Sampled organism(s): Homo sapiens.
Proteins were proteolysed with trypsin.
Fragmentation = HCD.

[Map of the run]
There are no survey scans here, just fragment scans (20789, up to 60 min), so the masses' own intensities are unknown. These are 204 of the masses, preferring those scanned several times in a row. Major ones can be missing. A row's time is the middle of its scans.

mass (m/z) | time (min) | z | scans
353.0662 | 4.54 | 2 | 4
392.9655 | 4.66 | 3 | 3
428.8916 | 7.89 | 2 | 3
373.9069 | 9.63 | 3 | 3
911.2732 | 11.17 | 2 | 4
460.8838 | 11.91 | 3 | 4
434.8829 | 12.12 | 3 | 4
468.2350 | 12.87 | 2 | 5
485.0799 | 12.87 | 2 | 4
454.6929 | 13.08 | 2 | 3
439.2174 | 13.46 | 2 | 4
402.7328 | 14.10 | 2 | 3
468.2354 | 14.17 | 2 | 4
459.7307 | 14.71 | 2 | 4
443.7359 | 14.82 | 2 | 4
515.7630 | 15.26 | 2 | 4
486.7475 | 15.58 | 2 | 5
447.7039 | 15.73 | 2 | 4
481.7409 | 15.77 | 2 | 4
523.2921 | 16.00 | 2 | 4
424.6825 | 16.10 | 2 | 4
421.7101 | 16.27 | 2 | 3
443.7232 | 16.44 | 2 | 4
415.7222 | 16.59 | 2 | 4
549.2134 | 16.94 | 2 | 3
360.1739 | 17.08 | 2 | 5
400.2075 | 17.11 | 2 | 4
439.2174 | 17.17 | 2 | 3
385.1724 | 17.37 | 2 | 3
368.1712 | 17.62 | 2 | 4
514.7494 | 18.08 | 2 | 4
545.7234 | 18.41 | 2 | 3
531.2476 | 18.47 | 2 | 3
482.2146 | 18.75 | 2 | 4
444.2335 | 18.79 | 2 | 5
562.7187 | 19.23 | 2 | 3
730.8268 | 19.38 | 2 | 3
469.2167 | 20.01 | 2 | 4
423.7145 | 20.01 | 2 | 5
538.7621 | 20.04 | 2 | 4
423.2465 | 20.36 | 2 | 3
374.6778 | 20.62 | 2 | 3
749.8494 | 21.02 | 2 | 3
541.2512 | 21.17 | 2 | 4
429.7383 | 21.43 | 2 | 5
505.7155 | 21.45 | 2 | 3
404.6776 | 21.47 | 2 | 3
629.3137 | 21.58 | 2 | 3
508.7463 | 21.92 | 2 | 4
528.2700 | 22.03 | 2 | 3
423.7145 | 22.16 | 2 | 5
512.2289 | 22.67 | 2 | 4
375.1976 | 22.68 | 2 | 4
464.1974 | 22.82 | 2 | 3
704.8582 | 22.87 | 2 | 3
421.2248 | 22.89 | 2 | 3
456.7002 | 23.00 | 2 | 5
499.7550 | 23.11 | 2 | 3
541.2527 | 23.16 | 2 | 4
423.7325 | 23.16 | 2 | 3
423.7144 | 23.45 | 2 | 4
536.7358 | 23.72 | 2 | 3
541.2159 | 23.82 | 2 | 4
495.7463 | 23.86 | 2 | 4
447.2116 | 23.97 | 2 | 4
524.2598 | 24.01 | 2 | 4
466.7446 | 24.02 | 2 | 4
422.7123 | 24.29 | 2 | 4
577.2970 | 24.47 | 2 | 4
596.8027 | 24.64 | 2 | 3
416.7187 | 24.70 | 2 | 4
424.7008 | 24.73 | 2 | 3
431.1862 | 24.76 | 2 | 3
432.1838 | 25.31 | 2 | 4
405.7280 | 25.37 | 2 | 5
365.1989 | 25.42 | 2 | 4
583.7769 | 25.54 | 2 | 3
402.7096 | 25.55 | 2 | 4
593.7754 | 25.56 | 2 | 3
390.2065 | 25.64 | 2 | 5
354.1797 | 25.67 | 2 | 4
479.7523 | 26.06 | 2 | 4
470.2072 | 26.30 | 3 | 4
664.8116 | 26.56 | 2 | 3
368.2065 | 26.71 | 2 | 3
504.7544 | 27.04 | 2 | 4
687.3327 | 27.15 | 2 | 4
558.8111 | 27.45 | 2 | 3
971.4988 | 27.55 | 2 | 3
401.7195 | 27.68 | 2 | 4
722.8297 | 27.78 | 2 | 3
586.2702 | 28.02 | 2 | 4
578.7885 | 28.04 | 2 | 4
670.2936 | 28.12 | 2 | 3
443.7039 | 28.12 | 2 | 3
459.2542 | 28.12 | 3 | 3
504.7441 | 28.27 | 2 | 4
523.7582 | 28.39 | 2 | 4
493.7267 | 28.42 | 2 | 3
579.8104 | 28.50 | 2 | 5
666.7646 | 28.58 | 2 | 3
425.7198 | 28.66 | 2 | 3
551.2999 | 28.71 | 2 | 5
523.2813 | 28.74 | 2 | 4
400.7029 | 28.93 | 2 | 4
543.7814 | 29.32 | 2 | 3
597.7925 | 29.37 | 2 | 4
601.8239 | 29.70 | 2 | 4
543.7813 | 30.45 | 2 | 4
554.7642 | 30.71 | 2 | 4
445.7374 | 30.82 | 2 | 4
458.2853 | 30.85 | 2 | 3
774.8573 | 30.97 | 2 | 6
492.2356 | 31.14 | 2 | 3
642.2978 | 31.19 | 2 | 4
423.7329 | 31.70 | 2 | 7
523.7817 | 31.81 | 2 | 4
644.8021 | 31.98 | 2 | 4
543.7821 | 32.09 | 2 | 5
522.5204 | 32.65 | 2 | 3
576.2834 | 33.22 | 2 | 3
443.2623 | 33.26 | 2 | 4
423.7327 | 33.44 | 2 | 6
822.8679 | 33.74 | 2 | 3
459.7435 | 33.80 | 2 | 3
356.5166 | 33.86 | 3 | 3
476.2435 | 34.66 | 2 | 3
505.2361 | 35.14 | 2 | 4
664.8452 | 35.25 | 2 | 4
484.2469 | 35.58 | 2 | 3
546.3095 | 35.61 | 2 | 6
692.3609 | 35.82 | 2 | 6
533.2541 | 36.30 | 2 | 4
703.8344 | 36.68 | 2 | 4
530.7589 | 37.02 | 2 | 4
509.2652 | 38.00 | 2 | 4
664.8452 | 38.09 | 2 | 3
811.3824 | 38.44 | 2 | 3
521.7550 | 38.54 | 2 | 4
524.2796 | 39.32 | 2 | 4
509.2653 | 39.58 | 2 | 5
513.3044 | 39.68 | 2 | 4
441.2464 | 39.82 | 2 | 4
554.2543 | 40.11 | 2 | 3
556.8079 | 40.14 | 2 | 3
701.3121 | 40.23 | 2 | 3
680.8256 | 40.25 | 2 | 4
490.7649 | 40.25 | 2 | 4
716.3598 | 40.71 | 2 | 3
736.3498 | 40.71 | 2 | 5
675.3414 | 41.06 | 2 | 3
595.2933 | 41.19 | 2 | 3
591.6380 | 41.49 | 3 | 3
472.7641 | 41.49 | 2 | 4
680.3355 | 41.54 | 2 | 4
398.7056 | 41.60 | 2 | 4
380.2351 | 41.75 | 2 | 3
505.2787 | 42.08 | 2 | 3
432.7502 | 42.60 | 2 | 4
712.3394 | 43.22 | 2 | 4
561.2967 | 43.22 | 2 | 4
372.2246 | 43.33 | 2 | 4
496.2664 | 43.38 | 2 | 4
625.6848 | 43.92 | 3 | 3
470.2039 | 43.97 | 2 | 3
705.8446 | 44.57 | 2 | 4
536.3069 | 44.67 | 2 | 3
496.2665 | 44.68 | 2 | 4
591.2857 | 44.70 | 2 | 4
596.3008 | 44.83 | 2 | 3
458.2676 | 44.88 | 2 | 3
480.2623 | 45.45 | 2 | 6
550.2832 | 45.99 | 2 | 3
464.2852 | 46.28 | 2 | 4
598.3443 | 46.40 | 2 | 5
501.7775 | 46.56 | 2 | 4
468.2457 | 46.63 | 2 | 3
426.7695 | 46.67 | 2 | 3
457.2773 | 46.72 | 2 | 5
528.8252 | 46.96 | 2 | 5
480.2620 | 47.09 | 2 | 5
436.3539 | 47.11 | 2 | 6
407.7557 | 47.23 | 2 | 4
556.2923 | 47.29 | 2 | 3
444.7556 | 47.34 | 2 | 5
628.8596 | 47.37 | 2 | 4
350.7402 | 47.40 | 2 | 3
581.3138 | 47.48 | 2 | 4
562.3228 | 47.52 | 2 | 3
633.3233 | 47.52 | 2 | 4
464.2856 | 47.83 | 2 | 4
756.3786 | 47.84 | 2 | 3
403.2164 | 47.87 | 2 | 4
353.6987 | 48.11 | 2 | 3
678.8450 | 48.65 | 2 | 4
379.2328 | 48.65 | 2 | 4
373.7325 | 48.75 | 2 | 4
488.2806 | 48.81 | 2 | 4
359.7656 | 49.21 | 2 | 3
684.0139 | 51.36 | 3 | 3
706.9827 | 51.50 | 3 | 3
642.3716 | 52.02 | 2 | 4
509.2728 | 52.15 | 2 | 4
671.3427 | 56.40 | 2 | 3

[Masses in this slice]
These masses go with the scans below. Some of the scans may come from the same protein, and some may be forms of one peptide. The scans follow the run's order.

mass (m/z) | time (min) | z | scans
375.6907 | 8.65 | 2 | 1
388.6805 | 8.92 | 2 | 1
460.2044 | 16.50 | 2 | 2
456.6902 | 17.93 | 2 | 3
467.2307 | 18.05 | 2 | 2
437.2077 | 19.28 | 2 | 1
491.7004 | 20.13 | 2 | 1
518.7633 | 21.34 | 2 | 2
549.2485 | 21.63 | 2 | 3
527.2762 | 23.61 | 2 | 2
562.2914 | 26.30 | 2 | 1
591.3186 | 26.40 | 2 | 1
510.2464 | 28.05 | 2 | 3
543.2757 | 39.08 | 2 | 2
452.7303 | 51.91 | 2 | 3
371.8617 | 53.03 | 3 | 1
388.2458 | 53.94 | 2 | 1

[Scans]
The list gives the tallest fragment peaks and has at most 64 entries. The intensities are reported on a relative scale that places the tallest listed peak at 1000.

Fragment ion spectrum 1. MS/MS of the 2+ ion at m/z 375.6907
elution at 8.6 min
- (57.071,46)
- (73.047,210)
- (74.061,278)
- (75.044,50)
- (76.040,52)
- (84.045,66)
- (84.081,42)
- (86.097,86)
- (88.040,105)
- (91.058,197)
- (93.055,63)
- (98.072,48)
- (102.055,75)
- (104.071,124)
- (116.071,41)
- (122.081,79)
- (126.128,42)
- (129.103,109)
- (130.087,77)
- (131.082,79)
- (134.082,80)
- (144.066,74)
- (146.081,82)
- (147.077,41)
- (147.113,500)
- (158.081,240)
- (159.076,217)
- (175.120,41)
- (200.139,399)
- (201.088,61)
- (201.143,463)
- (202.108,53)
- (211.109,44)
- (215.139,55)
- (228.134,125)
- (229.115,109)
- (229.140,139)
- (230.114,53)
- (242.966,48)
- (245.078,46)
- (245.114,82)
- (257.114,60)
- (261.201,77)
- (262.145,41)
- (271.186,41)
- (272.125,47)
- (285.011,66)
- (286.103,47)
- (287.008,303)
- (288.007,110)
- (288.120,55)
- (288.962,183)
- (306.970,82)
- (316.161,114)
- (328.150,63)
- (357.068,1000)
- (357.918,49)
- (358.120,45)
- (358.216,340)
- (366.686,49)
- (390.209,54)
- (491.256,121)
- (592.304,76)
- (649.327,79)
Fragment assignments: {"175.120": "y1", "390.209": "y3", "491.256": "y4", "592.304": "y5", "649.327": "y6", "159.076": "b2", "316.161": "y6-H2O²⁺", "74.061": "a1", "131.082": "a2", "366.686": "precursor-H2O²⁺", "84.045": "immonium Q-NH3"}
Top hit: TGTTQSR
P(correct): 0.90
From: PDZ and LIM domain protein 5 (PDLIM5, Q96HC4)

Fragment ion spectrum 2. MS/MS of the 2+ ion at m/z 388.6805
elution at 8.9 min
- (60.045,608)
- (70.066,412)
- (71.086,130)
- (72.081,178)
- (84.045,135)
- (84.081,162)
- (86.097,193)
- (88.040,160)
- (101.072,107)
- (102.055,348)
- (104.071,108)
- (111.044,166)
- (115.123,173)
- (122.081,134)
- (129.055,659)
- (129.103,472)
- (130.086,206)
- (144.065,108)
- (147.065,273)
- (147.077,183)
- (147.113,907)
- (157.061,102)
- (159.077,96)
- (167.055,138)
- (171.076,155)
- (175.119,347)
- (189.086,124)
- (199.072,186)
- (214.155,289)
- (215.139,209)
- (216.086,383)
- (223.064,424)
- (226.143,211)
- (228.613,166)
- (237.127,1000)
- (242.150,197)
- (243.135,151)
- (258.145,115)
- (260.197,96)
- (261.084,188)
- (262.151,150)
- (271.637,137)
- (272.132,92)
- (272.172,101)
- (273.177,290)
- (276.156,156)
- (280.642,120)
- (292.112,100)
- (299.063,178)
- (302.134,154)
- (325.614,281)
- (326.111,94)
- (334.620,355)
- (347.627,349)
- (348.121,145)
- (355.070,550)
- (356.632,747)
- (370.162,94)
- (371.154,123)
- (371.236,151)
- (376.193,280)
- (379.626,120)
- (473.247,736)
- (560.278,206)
Fragment assignments: {"175.119": "y1", "262.151": "y2", "376.193": "y3", "473.247": "y4", "237.127": "y4²⁺", "560.278": "y5", "280.642": "y5²⁺", "228.613": "y4-NH3²⁺", "271.637": "y5-H2O²⁺", "272.132": "y5-NH3²⁺", "199.072": "b2-H2O", "102.055": "a1", "189.086": "a2", "60.045": "immonium S", "70.066": "immonium P", "84.045": "immonium E-H2O"}
Top hit: ESSPNSR
P(correct): 0.98
From: Nuclear speckle splicing regulatory protein 1 (NSRP1, Q9H0G5)

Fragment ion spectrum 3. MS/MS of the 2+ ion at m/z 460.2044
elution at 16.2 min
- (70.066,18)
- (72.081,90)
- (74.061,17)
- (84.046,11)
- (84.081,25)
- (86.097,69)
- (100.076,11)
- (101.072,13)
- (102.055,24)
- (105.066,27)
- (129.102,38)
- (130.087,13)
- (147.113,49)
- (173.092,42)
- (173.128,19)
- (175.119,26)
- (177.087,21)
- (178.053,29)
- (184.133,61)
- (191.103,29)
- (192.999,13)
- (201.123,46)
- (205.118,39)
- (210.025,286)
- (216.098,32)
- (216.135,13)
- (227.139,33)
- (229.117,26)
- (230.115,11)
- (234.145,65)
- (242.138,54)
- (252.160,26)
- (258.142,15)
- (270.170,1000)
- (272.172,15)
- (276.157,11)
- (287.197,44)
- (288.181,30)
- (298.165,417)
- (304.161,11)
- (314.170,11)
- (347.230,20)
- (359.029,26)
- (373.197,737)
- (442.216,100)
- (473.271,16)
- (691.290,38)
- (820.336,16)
Fragment assignments: {"175.119": "y1", "304.161": "y2", "691.290": "y5", "820.336": "y6", "229.117": "b2", "201.123": "a2", "72.081": "immonium V", "84.046": "immonium E-H2O", "102.055": "immonium E"}
Top hit: VEEEEER
P(correct): 0.90
From: Myosin-9 (MYH9, P35579) (or a close relative)

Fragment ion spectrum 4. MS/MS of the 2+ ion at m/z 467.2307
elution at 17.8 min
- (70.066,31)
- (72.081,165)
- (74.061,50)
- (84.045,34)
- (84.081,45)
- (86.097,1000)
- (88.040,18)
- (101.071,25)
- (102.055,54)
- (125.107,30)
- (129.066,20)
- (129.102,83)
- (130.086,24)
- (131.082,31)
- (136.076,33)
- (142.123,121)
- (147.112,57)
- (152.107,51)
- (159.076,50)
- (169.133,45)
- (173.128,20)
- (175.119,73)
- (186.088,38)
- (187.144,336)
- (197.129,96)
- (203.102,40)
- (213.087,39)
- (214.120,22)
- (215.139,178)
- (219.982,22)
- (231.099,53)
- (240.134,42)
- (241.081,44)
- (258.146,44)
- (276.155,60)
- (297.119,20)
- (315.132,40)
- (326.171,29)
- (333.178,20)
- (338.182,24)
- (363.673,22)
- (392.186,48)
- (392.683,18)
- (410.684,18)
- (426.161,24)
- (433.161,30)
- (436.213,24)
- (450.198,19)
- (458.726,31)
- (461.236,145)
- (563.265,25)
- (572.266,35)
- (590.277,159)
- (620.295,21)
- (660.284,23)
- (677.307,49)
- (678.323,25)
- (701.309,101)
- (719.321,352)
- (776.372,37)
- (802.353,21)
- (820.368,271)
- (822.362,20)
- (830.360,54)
Fragment assignments: {"147.112": "y1", "276.155": "y2", "461.236": "y4", "590.277": "y5", "719.321": "y6", "820.368": "y7", "410.684": "y7²⁺", "215.139": "b2", "129.102": "y1-H2O", "130.086": "y1-NH3", "258.146": "y2-H2O", "572.266": "y5-H2O", "701.309": "y6-H2O", "802.353": "y7-H2O", "197.129": "b2-H2O", "326.171": "b3-H2O", "187.144": "a2", "186.088": "internal GQ", "203.102": "internal TE-CO", "213.087": "internal TE-H2O", "231.099": "internal TE", "297.119": "internal EGQ-H2O", "315.132": "internal EGQ", "74.061": "immonium T", "84.045": "immonium E-H2O", "84.081": "immonium K-NH3", "86.097": "immonium L/I", "101.071": "immonium Q", "102.055": "immonium E"}
Top hit: LTEEGQEK
P(correct): 0.99
From: Nuclear speckle splicing regulatory protein 1 (NSRP1, Q9H0G5)

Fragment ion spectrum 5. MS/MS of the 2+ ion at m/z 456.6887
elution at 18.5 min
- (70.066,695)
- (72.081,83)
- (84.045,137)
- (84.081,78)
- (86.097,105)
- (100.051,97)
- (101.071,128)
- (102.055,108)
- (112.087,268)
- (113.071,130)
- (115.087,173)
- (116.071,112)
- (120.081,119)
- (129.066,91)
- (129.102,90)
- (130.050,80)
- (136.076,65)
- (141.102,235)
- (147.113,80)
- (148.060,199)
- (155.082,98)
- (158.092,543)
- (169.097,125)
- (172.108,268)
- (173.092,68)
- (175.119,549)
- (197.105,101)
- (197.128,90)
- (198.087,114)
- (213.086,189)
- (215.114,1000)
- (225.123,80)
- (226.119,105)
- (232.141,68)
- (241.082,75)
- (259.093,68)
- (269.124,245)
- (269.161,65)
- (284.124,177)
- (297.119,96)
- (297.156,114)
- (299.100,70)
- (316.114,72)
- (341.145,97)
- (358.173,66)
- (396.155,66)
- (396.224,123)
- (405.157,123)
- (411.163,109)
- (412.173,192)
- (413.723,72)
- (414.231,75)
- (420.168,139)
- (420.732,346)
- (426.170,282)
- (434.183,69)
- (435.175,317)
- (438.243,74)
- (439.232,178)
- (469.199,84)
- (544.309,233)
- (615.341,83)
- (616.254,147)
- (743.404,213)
Fragment assignments: {"148.060": "y1", "616.254": "y6", "297.119": "b4", "130.050": "y1-H2O", "259.093": "y2-NH3", "316.114": "y3-NH3", "84.045": "a1", "198.087": "a3", "269.124": "a4", "70.066": "immonium P", "101.071": "immonium Q", "102.055": "immonium E"}
Top hit: [-17.0265]-QGGAPDAGQE
P(correct): 0.60
From: T-complex protein 1 subunit gamma (CCT3, P49368), if the peptide is right
Another precursor seems to contribute: APGAAPSAAAK (2+, m/z 456.25): y1 147.113, b2 169.097, b3 226.119, b4 297.156, y6 544.309, y9 743.404

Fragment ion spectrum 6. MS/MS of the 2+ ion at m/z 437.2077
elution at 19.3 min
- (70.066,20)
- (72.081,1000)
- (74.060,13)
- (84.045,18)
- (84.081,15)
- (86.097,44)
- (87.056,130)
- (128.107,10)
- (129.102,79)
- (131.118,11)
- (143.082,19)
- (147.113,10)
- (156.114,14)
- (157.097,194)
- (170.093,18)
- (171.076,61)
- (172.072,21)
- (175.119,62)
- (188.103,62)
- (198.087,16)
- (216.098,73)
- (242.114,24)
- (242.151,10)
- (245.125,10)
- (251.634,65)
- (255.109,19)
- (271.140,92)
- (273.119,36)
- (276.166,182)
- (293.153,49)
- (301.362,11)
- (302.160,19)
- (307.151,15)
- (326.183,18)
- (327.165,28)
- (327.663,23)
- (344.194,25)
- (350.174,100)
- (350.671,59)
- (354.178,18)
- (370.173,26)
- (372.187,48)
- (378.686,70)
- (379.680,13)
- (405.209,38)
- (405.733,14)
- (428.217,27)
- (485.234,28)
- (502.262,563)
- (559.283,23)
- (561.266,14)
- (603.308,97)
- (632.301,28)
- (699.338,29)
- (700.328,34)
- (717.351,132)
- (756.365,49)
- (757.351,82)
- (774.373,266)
Fragment assignments: {"175.119": "y1", "561.266": "y5", "632.301": "y6", "774.373": "y8", "171.076": "b2", "242.114": "b3", "273.119": "y2-NH3", "756.365": "y8-H2O", "757.351": "y8-NH3", "378.686": "y8-H2O²⁺", "143.082": "a2", "84.045": "immonium E-H2O"}
Top hit: [+42.0106]-GAAAAEADR
P(correct): 0.99
From: RNA-binding protein 7 (RBM7, Q9Y580)

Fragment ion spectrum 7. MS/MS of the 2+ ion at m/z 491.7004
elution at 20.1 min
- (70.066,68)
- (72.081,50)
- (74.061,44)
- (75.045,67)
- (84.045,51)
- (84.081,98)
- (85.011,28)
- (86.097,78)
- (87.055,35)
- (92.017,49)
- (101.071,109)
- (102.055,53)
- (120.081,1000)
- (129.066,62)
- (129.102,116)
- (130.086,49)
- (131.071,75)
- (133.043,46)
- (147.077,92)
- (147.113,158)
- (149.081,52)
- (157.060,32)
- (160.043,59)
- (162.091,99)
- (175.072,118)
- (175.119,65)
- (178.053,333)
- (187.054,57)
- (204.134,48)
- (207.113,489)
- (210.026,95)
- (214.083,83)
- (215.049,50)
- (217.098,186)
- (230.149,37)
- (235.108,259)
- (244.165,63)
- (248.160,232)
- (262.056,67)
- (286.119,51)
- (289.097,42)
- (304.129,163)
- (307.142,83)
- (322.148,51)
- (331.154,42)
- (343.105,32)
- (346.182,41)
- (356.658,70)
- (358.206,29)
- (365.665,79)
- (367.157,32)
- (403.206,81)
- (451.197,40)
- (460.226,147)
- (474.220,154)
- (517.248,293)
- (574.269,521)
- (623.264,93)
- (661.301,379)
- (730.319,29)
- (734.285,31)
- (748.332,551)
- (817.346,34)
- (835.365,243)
Fragment assignments: {"147.113": "y1", "307.142": "y2", "623.264": "y5", "129.102": "y1-H2O", "130.086": "y1-NH3", "734.285": "y6-NH3", "343.105": "b3-NH3", "133.043": "a1", "72.081": "immonium V", "84.045": "immonium Q-NH3", "84.081": "immonium K-NH3", "101.071": "immonium Q"}
Top hit: C[+57.0215]AQGC[+57.0215]VC[+57.0215]K
P(correct): 0.90
From: Metallothionein-1E (MT1E, P04732) (or a close relative)
Another precursor seems to contribute: FSSSGGGGGGGR (2+, m/z 491.72): y1 175.119, b2 235.108, y4 346.182, y5 403.206, y6 460.226, y7 517.248, y8 574.269, y9 661.301, y10 748.332, y11 835.365

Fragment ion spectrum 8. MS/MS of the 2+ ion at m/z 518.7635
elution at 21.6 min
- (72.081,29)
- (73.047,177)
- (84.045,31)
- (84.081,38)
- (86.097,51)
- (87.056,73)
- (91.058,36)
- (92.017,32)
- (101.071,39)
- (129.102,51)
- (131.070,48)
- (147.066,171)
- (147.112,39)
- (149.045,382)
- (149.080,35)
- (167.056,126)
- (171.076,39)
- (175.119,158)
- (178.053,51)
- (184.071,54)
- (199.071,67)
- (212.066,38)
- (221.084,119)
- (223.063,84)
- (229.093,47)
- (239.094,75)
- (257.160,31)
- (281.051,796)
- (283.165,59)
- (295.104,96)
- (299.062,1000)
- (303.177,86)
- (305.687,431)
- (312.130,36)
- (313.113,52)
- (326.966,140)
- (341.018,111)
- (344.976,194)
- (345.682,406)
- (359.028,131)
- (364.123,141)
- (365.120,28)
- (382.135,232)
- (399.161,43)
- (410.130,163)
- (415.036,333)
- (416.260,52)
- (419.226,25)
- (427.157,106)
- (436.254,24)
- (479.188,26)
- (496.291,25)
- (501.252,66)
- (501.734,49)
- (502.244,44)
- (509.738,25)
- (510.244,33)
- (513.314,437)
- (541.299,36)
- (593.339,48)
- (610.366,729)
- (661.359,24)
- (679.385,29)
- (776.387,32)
Fragment assignments: {"175.119": "y1", "303.177": "y2", "416.260": "y3", "513.314": "y4", "257.160": "y4²⁺", "610.366": "y5", "305.687": "y5²⁺", "199.071": "b2", "313.113": "b3", "427.157": "b4", "496.291": "y4-NH3", "593.339": "y5-NH3", "295.104": "b3-H2O", "410.130": "b4-NH3", "84.045": "a1", "171.076": "a2", "399.161": "a4", "510.244": "precursor-NH3²⁺", "436.254": "internal PPLQ", "86.097": "immonium L/I", "87.056": "immonium N", "101.071": "immonium Q"}
Top hit: [-17.0265]-QSNNPPLQR
P(correct): 0.99
From: Cleavage and polyadenylation specificity factor subunit 4 (CPSF4, O95639)

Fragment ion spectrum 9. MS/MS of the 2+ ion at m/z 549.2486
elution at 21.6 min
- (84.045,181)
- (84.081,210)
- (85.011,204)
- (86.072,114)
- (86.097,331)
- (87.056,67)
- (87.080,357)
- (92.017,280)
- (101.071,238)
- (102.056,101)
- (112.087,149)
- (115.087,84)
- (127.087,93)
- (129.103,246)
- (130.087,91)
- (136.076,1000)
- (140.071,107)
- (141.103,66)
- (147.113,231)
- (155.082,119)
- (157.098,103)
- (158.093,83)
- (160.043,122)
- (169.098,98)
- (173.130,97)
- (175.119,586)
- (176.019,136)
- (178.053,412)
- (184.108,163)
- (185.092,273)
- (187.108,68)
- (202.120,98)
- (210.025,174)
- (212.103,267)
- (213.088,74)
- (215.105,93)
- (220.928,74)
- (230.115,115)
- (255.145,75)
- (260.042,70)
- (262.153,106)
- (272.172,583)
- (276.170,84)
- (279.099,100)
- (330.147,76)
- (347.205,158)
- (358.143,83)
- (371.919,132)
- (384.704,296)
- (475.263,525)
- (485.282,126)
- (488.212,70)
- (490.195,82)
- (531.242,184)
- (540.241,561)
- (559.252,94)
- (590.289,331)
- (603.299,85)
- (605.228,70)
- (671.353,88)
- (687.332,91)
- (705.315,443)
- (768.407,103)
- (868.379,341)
Fragment assignments: {"175.119": "y1", "276.170": "y2", "347.205": "y3", "475.263": "y5", "590.289": "y6", "705.315": "y7", "868.379": "y8", "230.115": "b2", "158.093": "y1-NH3", "212.103": "b2-H2O", "213.088": "b2-NH3", "490.195": "b4-H2O", "101.071": "a1", "202.120": "a2", "540.241": "precursor-H2O²⁺", "279.099": "internal YD", "84.045": "immonium Q-NH3", "112.087": "immonium R-NH3", "136.076": "immonium Y"}
Top hit: QTYDDGAATR
P(correct): 0.99
From: Zinc finger CCCH domain-containing protein 14 (ZC3H14, Q6PJT7)

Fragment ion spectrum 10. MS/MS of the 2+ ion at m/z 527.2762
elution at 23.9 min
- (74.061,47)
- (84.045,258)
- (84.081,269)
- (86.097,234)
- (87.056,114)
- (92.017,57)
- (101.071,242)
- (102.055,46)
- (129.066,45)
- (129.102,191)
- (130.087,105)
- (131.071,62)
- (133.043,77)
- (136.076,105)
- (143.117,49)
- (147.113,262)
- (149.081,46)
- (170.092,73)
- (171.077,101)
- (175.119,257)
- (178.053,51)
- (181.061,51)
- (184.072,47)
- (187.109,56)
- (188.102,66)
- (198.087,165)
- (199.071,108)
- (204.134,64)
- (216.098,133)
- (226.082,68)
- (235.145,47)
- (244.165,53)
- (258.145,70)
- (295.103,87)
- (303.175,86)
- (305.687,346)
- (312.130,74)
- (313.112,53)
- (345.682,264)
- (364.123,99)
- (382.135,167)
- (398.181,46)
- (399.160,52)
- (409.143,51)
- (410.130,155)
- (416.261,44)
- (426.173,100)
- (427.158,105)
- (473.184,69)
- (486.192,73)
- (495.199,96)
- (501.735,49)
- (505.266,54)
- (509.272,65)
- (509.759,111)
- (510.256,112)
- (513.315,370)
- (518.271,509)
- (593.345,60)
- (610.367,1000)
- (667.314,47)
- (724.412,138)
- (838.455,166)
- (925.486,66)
Against scan 8, the neutral mass is about 17.03 Da heavier. The peaks in common include scan 8's y1, y2, y3, y4, y5 and y5²⁺. Moved by the same mass: that scan's b2 to 216.098.
Fragment assignments: {"175.119": "y1", "303.175": "y2", "416.261": "y3", "513.315": "y4", "610.367": "y5", "305.687": "y5²⁺", "724.412": "y6", "838.455": "y7", "925.486": "y8", "216.098": "b2", "593.345": "y5-NH3", "198.087": "b2-H2O", "199.071": "b2-NH3", "312.130": "b3-H2O", "313.112": "b3-NH3", "426.173": "b4-H2O", "427.158": "b4-NH3", "101.071": "a1", "188.102": "a2", "518.271": "precursor-H2O²⁺", "84.045": "immonium Q-NH3", "86.097": "immonium L/I", "87.056": "immonium N"}
Top hit: QSNNPPLQR
P(correct): 0.99
From: Cleavage and polyadenylation specificity factor subunit 4 (CPSF4, O95639)

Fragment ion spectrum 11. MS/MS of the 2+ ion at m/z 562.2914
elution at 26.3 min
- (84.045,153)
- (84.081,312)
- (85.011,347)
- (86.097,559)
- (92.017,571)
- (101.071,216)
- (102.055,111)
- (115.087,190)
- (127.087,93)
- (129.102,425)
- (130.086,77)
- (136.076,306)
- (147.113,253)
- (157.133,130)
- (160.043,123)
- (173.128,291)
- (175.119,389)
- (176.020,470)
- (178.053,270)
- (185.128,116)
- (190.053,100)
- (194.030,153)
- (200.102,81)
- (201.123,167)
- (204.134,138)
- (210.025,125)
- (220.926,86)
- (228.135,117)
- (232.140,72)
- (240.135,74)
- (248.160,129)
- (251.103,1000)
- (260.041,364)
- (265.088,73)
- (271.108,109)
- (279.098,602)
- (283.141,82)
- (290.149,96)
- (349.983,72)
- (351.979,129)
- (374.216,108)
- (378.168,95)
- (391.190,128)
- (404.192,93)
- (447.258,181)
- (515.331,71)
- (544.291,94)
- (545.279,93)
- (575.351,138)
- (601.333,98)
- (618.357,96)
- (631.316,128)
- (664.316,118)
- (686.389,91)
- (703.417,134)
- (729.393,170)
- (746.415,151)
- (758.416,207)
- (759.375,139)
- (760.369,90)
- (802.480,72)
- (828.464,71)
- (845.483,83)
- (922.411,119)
Fragment assignments: {"147.113": "y1", "248.160": "y2", "447.258": "y4", "618.357": "y5", "746.415": "y6", "845.483": "y7", "279.098": "b2", "378.168": "b3", "129.102": "y1-H2O", "130.086": "y1-NH3", "601.333": "y5-NH3", "729.393": "y6-NH3", "828.464": "y7-NH3", "251.103": "a2", "84.045": "immonium Q-NH3", "84.081": "immonium K-NH3", "101.071": "immonium Q", "136.076": "immonium Y"}
Top hit: DYVQK[+43.0058]AQTK
P(correct): 0.90
From: Myosin-9 (MYH9, P35579) (or a close relative)

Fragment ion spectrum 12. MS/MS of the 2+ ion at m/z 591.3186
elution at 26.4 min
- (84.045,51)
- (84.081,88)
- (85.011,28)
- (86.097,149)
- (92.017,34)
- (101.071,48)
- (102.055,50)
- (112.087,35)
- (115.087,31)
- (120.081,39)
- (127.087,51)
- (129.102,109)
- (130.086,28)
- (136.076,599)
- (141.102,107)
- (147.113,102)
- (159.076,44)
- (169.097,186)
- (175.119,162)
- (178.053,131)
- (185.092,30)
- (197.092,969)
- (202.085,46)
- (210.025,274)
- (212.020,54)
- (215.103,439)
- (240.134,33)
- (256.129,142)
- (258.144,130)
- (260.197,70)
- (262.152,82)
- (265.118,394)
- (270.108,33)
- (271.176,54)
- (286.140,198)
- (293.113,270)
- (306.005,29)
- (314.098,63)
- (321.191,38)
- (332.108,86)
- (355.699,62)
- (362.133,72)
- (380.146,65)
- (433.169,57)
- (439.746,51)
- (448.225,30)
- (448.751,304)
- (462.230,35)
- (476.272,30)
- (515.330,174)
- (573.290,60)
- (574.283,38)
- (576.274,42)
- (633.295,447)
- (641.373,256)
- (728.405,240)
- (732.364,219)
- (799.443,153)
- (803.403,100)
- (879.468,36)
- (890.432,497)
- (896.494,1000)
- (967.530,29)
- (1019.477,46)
Fragment assignments: {"175.119": "y1", "641.373": "y5", "321.191": "y5²⁺", "728.405": "y6", "799.443": "y7", "896.494": "y8", "448.751": "y8²⁺", "967.530": "y9", "215.103": "b2", "286.140": "b3", "271.176": "y2-NH3", "355.699": "y6-H2O²⁺", "879.468": "y8-NH3", "439.746": "y8-H2O²⁺", "197.092": "b2-H2O", "258.144": "a3", "141.102": "internal AP-CO", "159.076": "internal AS", "169.097": "internal AP", "185.092": "internal SP", "240.134": "internal AAP", "256.129": "internal PAS", "84.045": "immonium Q-NH3", "86.097": "immonium L/I", "101.071": "immonium Q", "112.087": "immonium R-NH3"}
Top hit: [+42.0106]-TAAPASPQQIR
P(correct): 0.99
From: Mediator of RNA polymerase II transcription subunit 26 (MED26, O95402)

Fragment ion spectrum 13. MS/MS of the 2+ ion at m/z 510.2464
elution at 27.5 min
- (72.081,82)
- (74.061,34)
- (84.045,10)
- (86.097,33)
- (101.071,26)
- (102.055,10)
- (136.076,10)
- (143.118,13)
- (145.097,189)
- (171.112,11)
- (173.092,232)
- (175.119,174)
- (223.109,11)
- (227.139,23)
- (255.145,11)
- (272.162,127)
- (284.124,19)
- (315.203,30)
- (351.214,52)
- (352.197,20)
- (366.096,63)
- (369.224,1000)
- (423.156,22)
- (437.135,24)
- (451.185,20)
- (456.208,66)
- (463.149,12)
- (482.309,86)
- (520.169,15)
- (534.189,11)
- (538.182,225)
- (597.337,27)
Fragment assignments: {"175.119": "y1", "369.224": "y3", "482.309": "y4", "597.337": "y5", "173.092": "b2", "272.162": "b3", "423.156": "b4", "538.182": "b5", "255.145": "y2-NH3", "351.214": "y3-H2O", "352.197": "y3-NH3", "520.169": "b5-H2O", "74.061": "a1", "145.097": "a2", "143.118": "internal AV-CO", "171.112": "internal AV", "366.096": "internal VC[+47.9847]D", "437.135": "internal AVC[+47.9847]D", "72.081": "immonium V", "86.097": "immonium L/I"}
Top hit: TAVC[+47.9847]DIPPR
P(correct): 0.90
From: Tubulin beta chain (TUBB, P07437) (or a close relative)

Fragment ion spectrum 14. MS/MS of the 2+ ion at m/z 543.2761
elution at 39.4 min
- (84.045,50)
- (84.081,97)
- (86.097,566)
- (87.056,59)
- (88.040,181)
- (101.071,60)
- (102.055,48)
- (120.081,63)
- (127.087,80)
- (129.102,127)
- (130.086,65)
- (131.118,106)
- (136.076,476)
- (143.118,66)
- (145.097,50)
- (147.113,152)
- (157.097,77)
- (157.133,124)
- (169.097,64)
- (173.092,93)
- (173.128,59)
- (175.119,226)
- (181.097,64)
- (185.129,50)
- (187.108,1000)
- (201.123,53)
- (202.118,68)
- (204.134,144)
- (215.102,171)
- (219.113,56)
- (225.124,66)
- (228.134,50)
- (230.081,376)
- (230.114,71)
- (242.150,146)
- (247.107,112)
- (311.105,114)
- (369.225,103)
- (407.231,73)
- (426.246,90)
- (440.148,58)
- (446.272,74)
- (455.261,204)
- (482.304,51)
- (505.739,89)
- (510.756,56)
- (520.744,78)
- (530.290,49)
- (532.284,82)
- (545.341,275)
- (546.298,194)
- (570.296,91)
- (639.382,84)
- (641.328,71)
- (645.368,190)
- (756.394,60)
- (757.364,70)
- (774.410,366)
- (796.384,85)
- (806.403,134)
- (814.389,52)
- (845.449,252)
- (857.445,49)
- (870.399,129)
Fragment assignments: {"175.119": "y1", "369.225": "y3", "482.304": "y4", "173.092": "b2", "796.384": "y6-H2O", "145.097": "a2", "86.097": "immonium L/I"}
Top hit: TAVC[+57.0215]D[+57.0215]IPPR
P(correct): 0.35
From: Tubulin beta chain (TUBB, P07437) (or a close relative), if the peptide is right

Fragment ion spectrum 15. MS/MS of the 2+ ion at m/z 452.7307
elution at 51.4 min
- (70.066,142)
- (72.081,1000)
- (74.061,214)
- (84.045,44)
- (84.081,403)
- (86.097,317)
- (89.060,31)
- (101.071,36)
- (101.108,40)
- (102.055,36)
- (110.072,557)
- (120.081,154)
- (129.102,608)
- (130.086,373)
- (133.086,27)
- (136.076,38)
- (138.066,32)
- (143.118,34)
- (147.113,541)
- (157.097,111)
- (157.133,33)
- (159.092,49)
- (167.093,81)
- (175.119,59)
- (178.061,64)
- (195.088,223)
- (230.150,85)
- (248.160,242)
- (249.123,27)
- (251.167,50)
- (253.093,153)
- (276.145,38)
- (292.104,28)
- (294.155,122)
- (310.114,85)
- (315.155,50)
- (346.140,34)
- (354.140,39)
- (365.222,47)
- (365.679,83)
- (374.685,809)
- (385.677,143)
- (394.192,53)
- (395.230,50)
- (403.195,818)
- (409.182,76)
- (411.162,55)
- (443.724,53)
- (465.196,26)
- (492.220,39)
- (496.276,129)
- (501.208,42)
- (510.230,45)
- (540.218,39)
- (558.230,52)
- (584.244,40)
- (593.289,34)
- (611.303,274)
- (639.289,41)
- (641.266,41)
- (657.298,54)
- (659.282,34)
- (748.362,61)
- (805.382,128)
Fragment assignments: nothing assigned
Top hit: none found

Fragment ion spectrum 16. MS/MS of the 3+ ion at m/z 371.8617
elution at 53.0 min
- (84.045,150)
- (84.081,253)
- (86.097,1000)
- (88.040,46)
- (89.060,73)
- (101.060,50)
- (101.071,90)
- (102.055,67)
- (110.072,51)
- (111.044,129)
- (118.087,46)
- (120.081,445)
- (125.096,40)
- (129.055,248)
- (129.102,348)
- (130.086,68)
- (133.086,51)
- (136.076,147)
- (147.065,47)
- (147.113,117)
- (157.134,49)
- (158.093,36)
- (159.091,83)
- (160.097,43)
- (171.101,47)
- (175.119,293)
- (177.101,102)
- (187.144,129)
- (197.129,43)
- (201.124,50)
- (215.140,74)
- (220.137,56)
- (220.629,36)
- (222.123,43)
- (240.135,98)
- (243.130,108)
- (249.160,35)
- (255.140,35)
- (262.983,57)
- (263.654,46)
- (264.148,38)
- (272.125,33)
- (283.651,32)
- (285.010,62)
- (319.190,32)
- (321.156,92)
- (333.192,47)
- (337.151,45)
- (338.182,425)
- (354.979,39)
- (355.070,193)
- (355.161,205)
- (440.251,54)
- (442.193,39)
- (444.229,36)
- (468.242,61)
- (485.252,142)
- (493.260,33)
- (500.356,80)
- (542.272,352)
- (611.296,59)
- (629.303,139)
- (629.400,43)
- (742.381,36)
Fragment assignments: {"175.119": "y1", "338.182": "y2", "485.252": "y3", "243.130": "y3²⁺", "542.272": "y4", "629.303": "y5", "742.381": "y6", "493.260": "y8²⁺", "158.093": "y1-NH3", "321.156": "y2-NH3", "611.296": "y5-H2O", "240.135": "b2-NH3", "120.081": "b2-H2O²⁺", "355.161": "b3-NH3", "468.242": "b4-NH3", "101.071": "a1", "201.124": "internal LS", "84.045": "immonium Q-NH3", "84.081": "immonium K-NH3", "86.097": "immonium L/I", "88.040": "immonium D", "136.076": "immonium Y"}
Top hit: QKDLSGFYR
P(correct): 0.99
From: Nuclear speckle splicing regulatory protein 1 (NSRP1, Q9H0G5)

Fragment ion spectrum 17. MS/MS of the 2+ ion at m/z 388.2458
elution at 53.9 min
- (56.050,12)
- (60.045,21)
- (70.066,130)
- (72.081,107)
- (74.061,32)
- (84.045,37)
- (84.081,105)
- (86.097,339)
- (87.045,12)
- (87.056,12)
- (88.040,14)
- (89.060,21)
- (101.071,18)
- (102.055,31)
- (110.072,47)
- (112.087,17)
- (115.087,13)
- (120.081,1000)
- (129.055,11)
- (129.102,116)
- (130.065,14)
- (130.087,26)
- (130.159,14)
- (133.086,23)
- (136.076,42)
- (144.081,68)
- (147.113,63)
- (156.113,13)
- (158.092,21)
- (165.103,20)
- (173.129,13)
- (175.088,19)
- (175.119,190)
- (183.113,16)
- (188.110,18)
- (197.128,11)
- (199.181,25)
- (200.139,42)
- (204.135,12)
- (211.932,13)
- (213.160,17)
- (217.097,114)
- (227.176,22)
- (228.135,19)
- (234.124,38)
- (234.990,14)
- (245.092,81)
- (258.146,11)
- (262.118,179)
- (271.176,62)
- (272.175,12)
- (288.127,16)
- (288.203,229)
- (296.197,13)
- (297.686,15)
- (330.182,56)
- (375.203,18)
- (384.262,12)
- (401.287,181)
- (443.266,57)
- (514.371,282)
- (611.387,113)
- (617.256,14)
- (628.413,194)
Fragment assignments: nothing assigned
Top hit: no reliable match

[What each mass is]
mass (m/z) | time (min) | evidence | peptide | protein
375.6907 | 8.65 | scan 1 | TGTTQSR | PDLIM5
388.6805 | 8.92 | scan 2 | ESSPNSR | NSRP1
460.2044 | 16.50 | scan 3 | VEEEEER | MYH9 (or a close relative)
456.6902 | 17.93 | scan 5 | [-17.0265]-QGGAPDAGQE (uncertain) | CCT3, if the peptide is right
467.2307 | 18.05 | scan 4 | LTEEGQEK | NSRP1
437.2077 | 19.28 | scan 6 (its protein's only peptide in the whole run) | [+42.0106]-GAAAAEADR | RBM7 (rests on one peptide)
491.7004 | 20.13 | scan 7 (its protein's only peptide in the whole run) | C[+57.0215]AQGC[+57.0215]VC[+57.0215]K | MT1E (or a close relative) (rests on one peptide)
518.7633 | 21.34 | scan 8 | [-17.0265]-QSNNPPLQR | CPSF4
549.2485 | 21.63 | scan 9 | QTYDDGAATR | ZC3H14
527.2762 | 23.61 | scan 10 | QSNNPPLQR | CPSF4
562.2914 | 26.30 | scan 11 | DYVQK[+43.0058]AQTK | MYH9 (or a close relative)
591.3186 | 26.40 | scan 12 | [+42.0106]-TAAPASPQQIR | MED26
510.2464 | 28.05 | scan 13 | TAVC[+47.9847]DIPPR | TUBB (or a close relative)
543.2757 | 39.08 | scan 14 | TAVC[+57.0215]D[+57.0215]IPPR (only a guess) | TUBB (or a close relative), if the peptide is right
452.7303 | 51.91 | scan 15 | unknown | -
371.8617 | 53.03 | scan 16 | QKDLSGFYR | NSRP1
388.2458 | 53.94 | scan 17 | unknown | -

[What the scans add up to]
- Scans 2, 4 and 16: 3 peptides of Nuclear speckle splicing regulatory protein 1 (NSRP1, Q9H0G5). These scans cover residues 177-185, 455-461 and 502-509 of its 558 residues.
- Scans 3 and 11: 2 peptides of Myosin-9 (MYH9, P35579). These scans cover residues 399-407 and 924-930 of its 1960 residues. Each could also come from a close relative.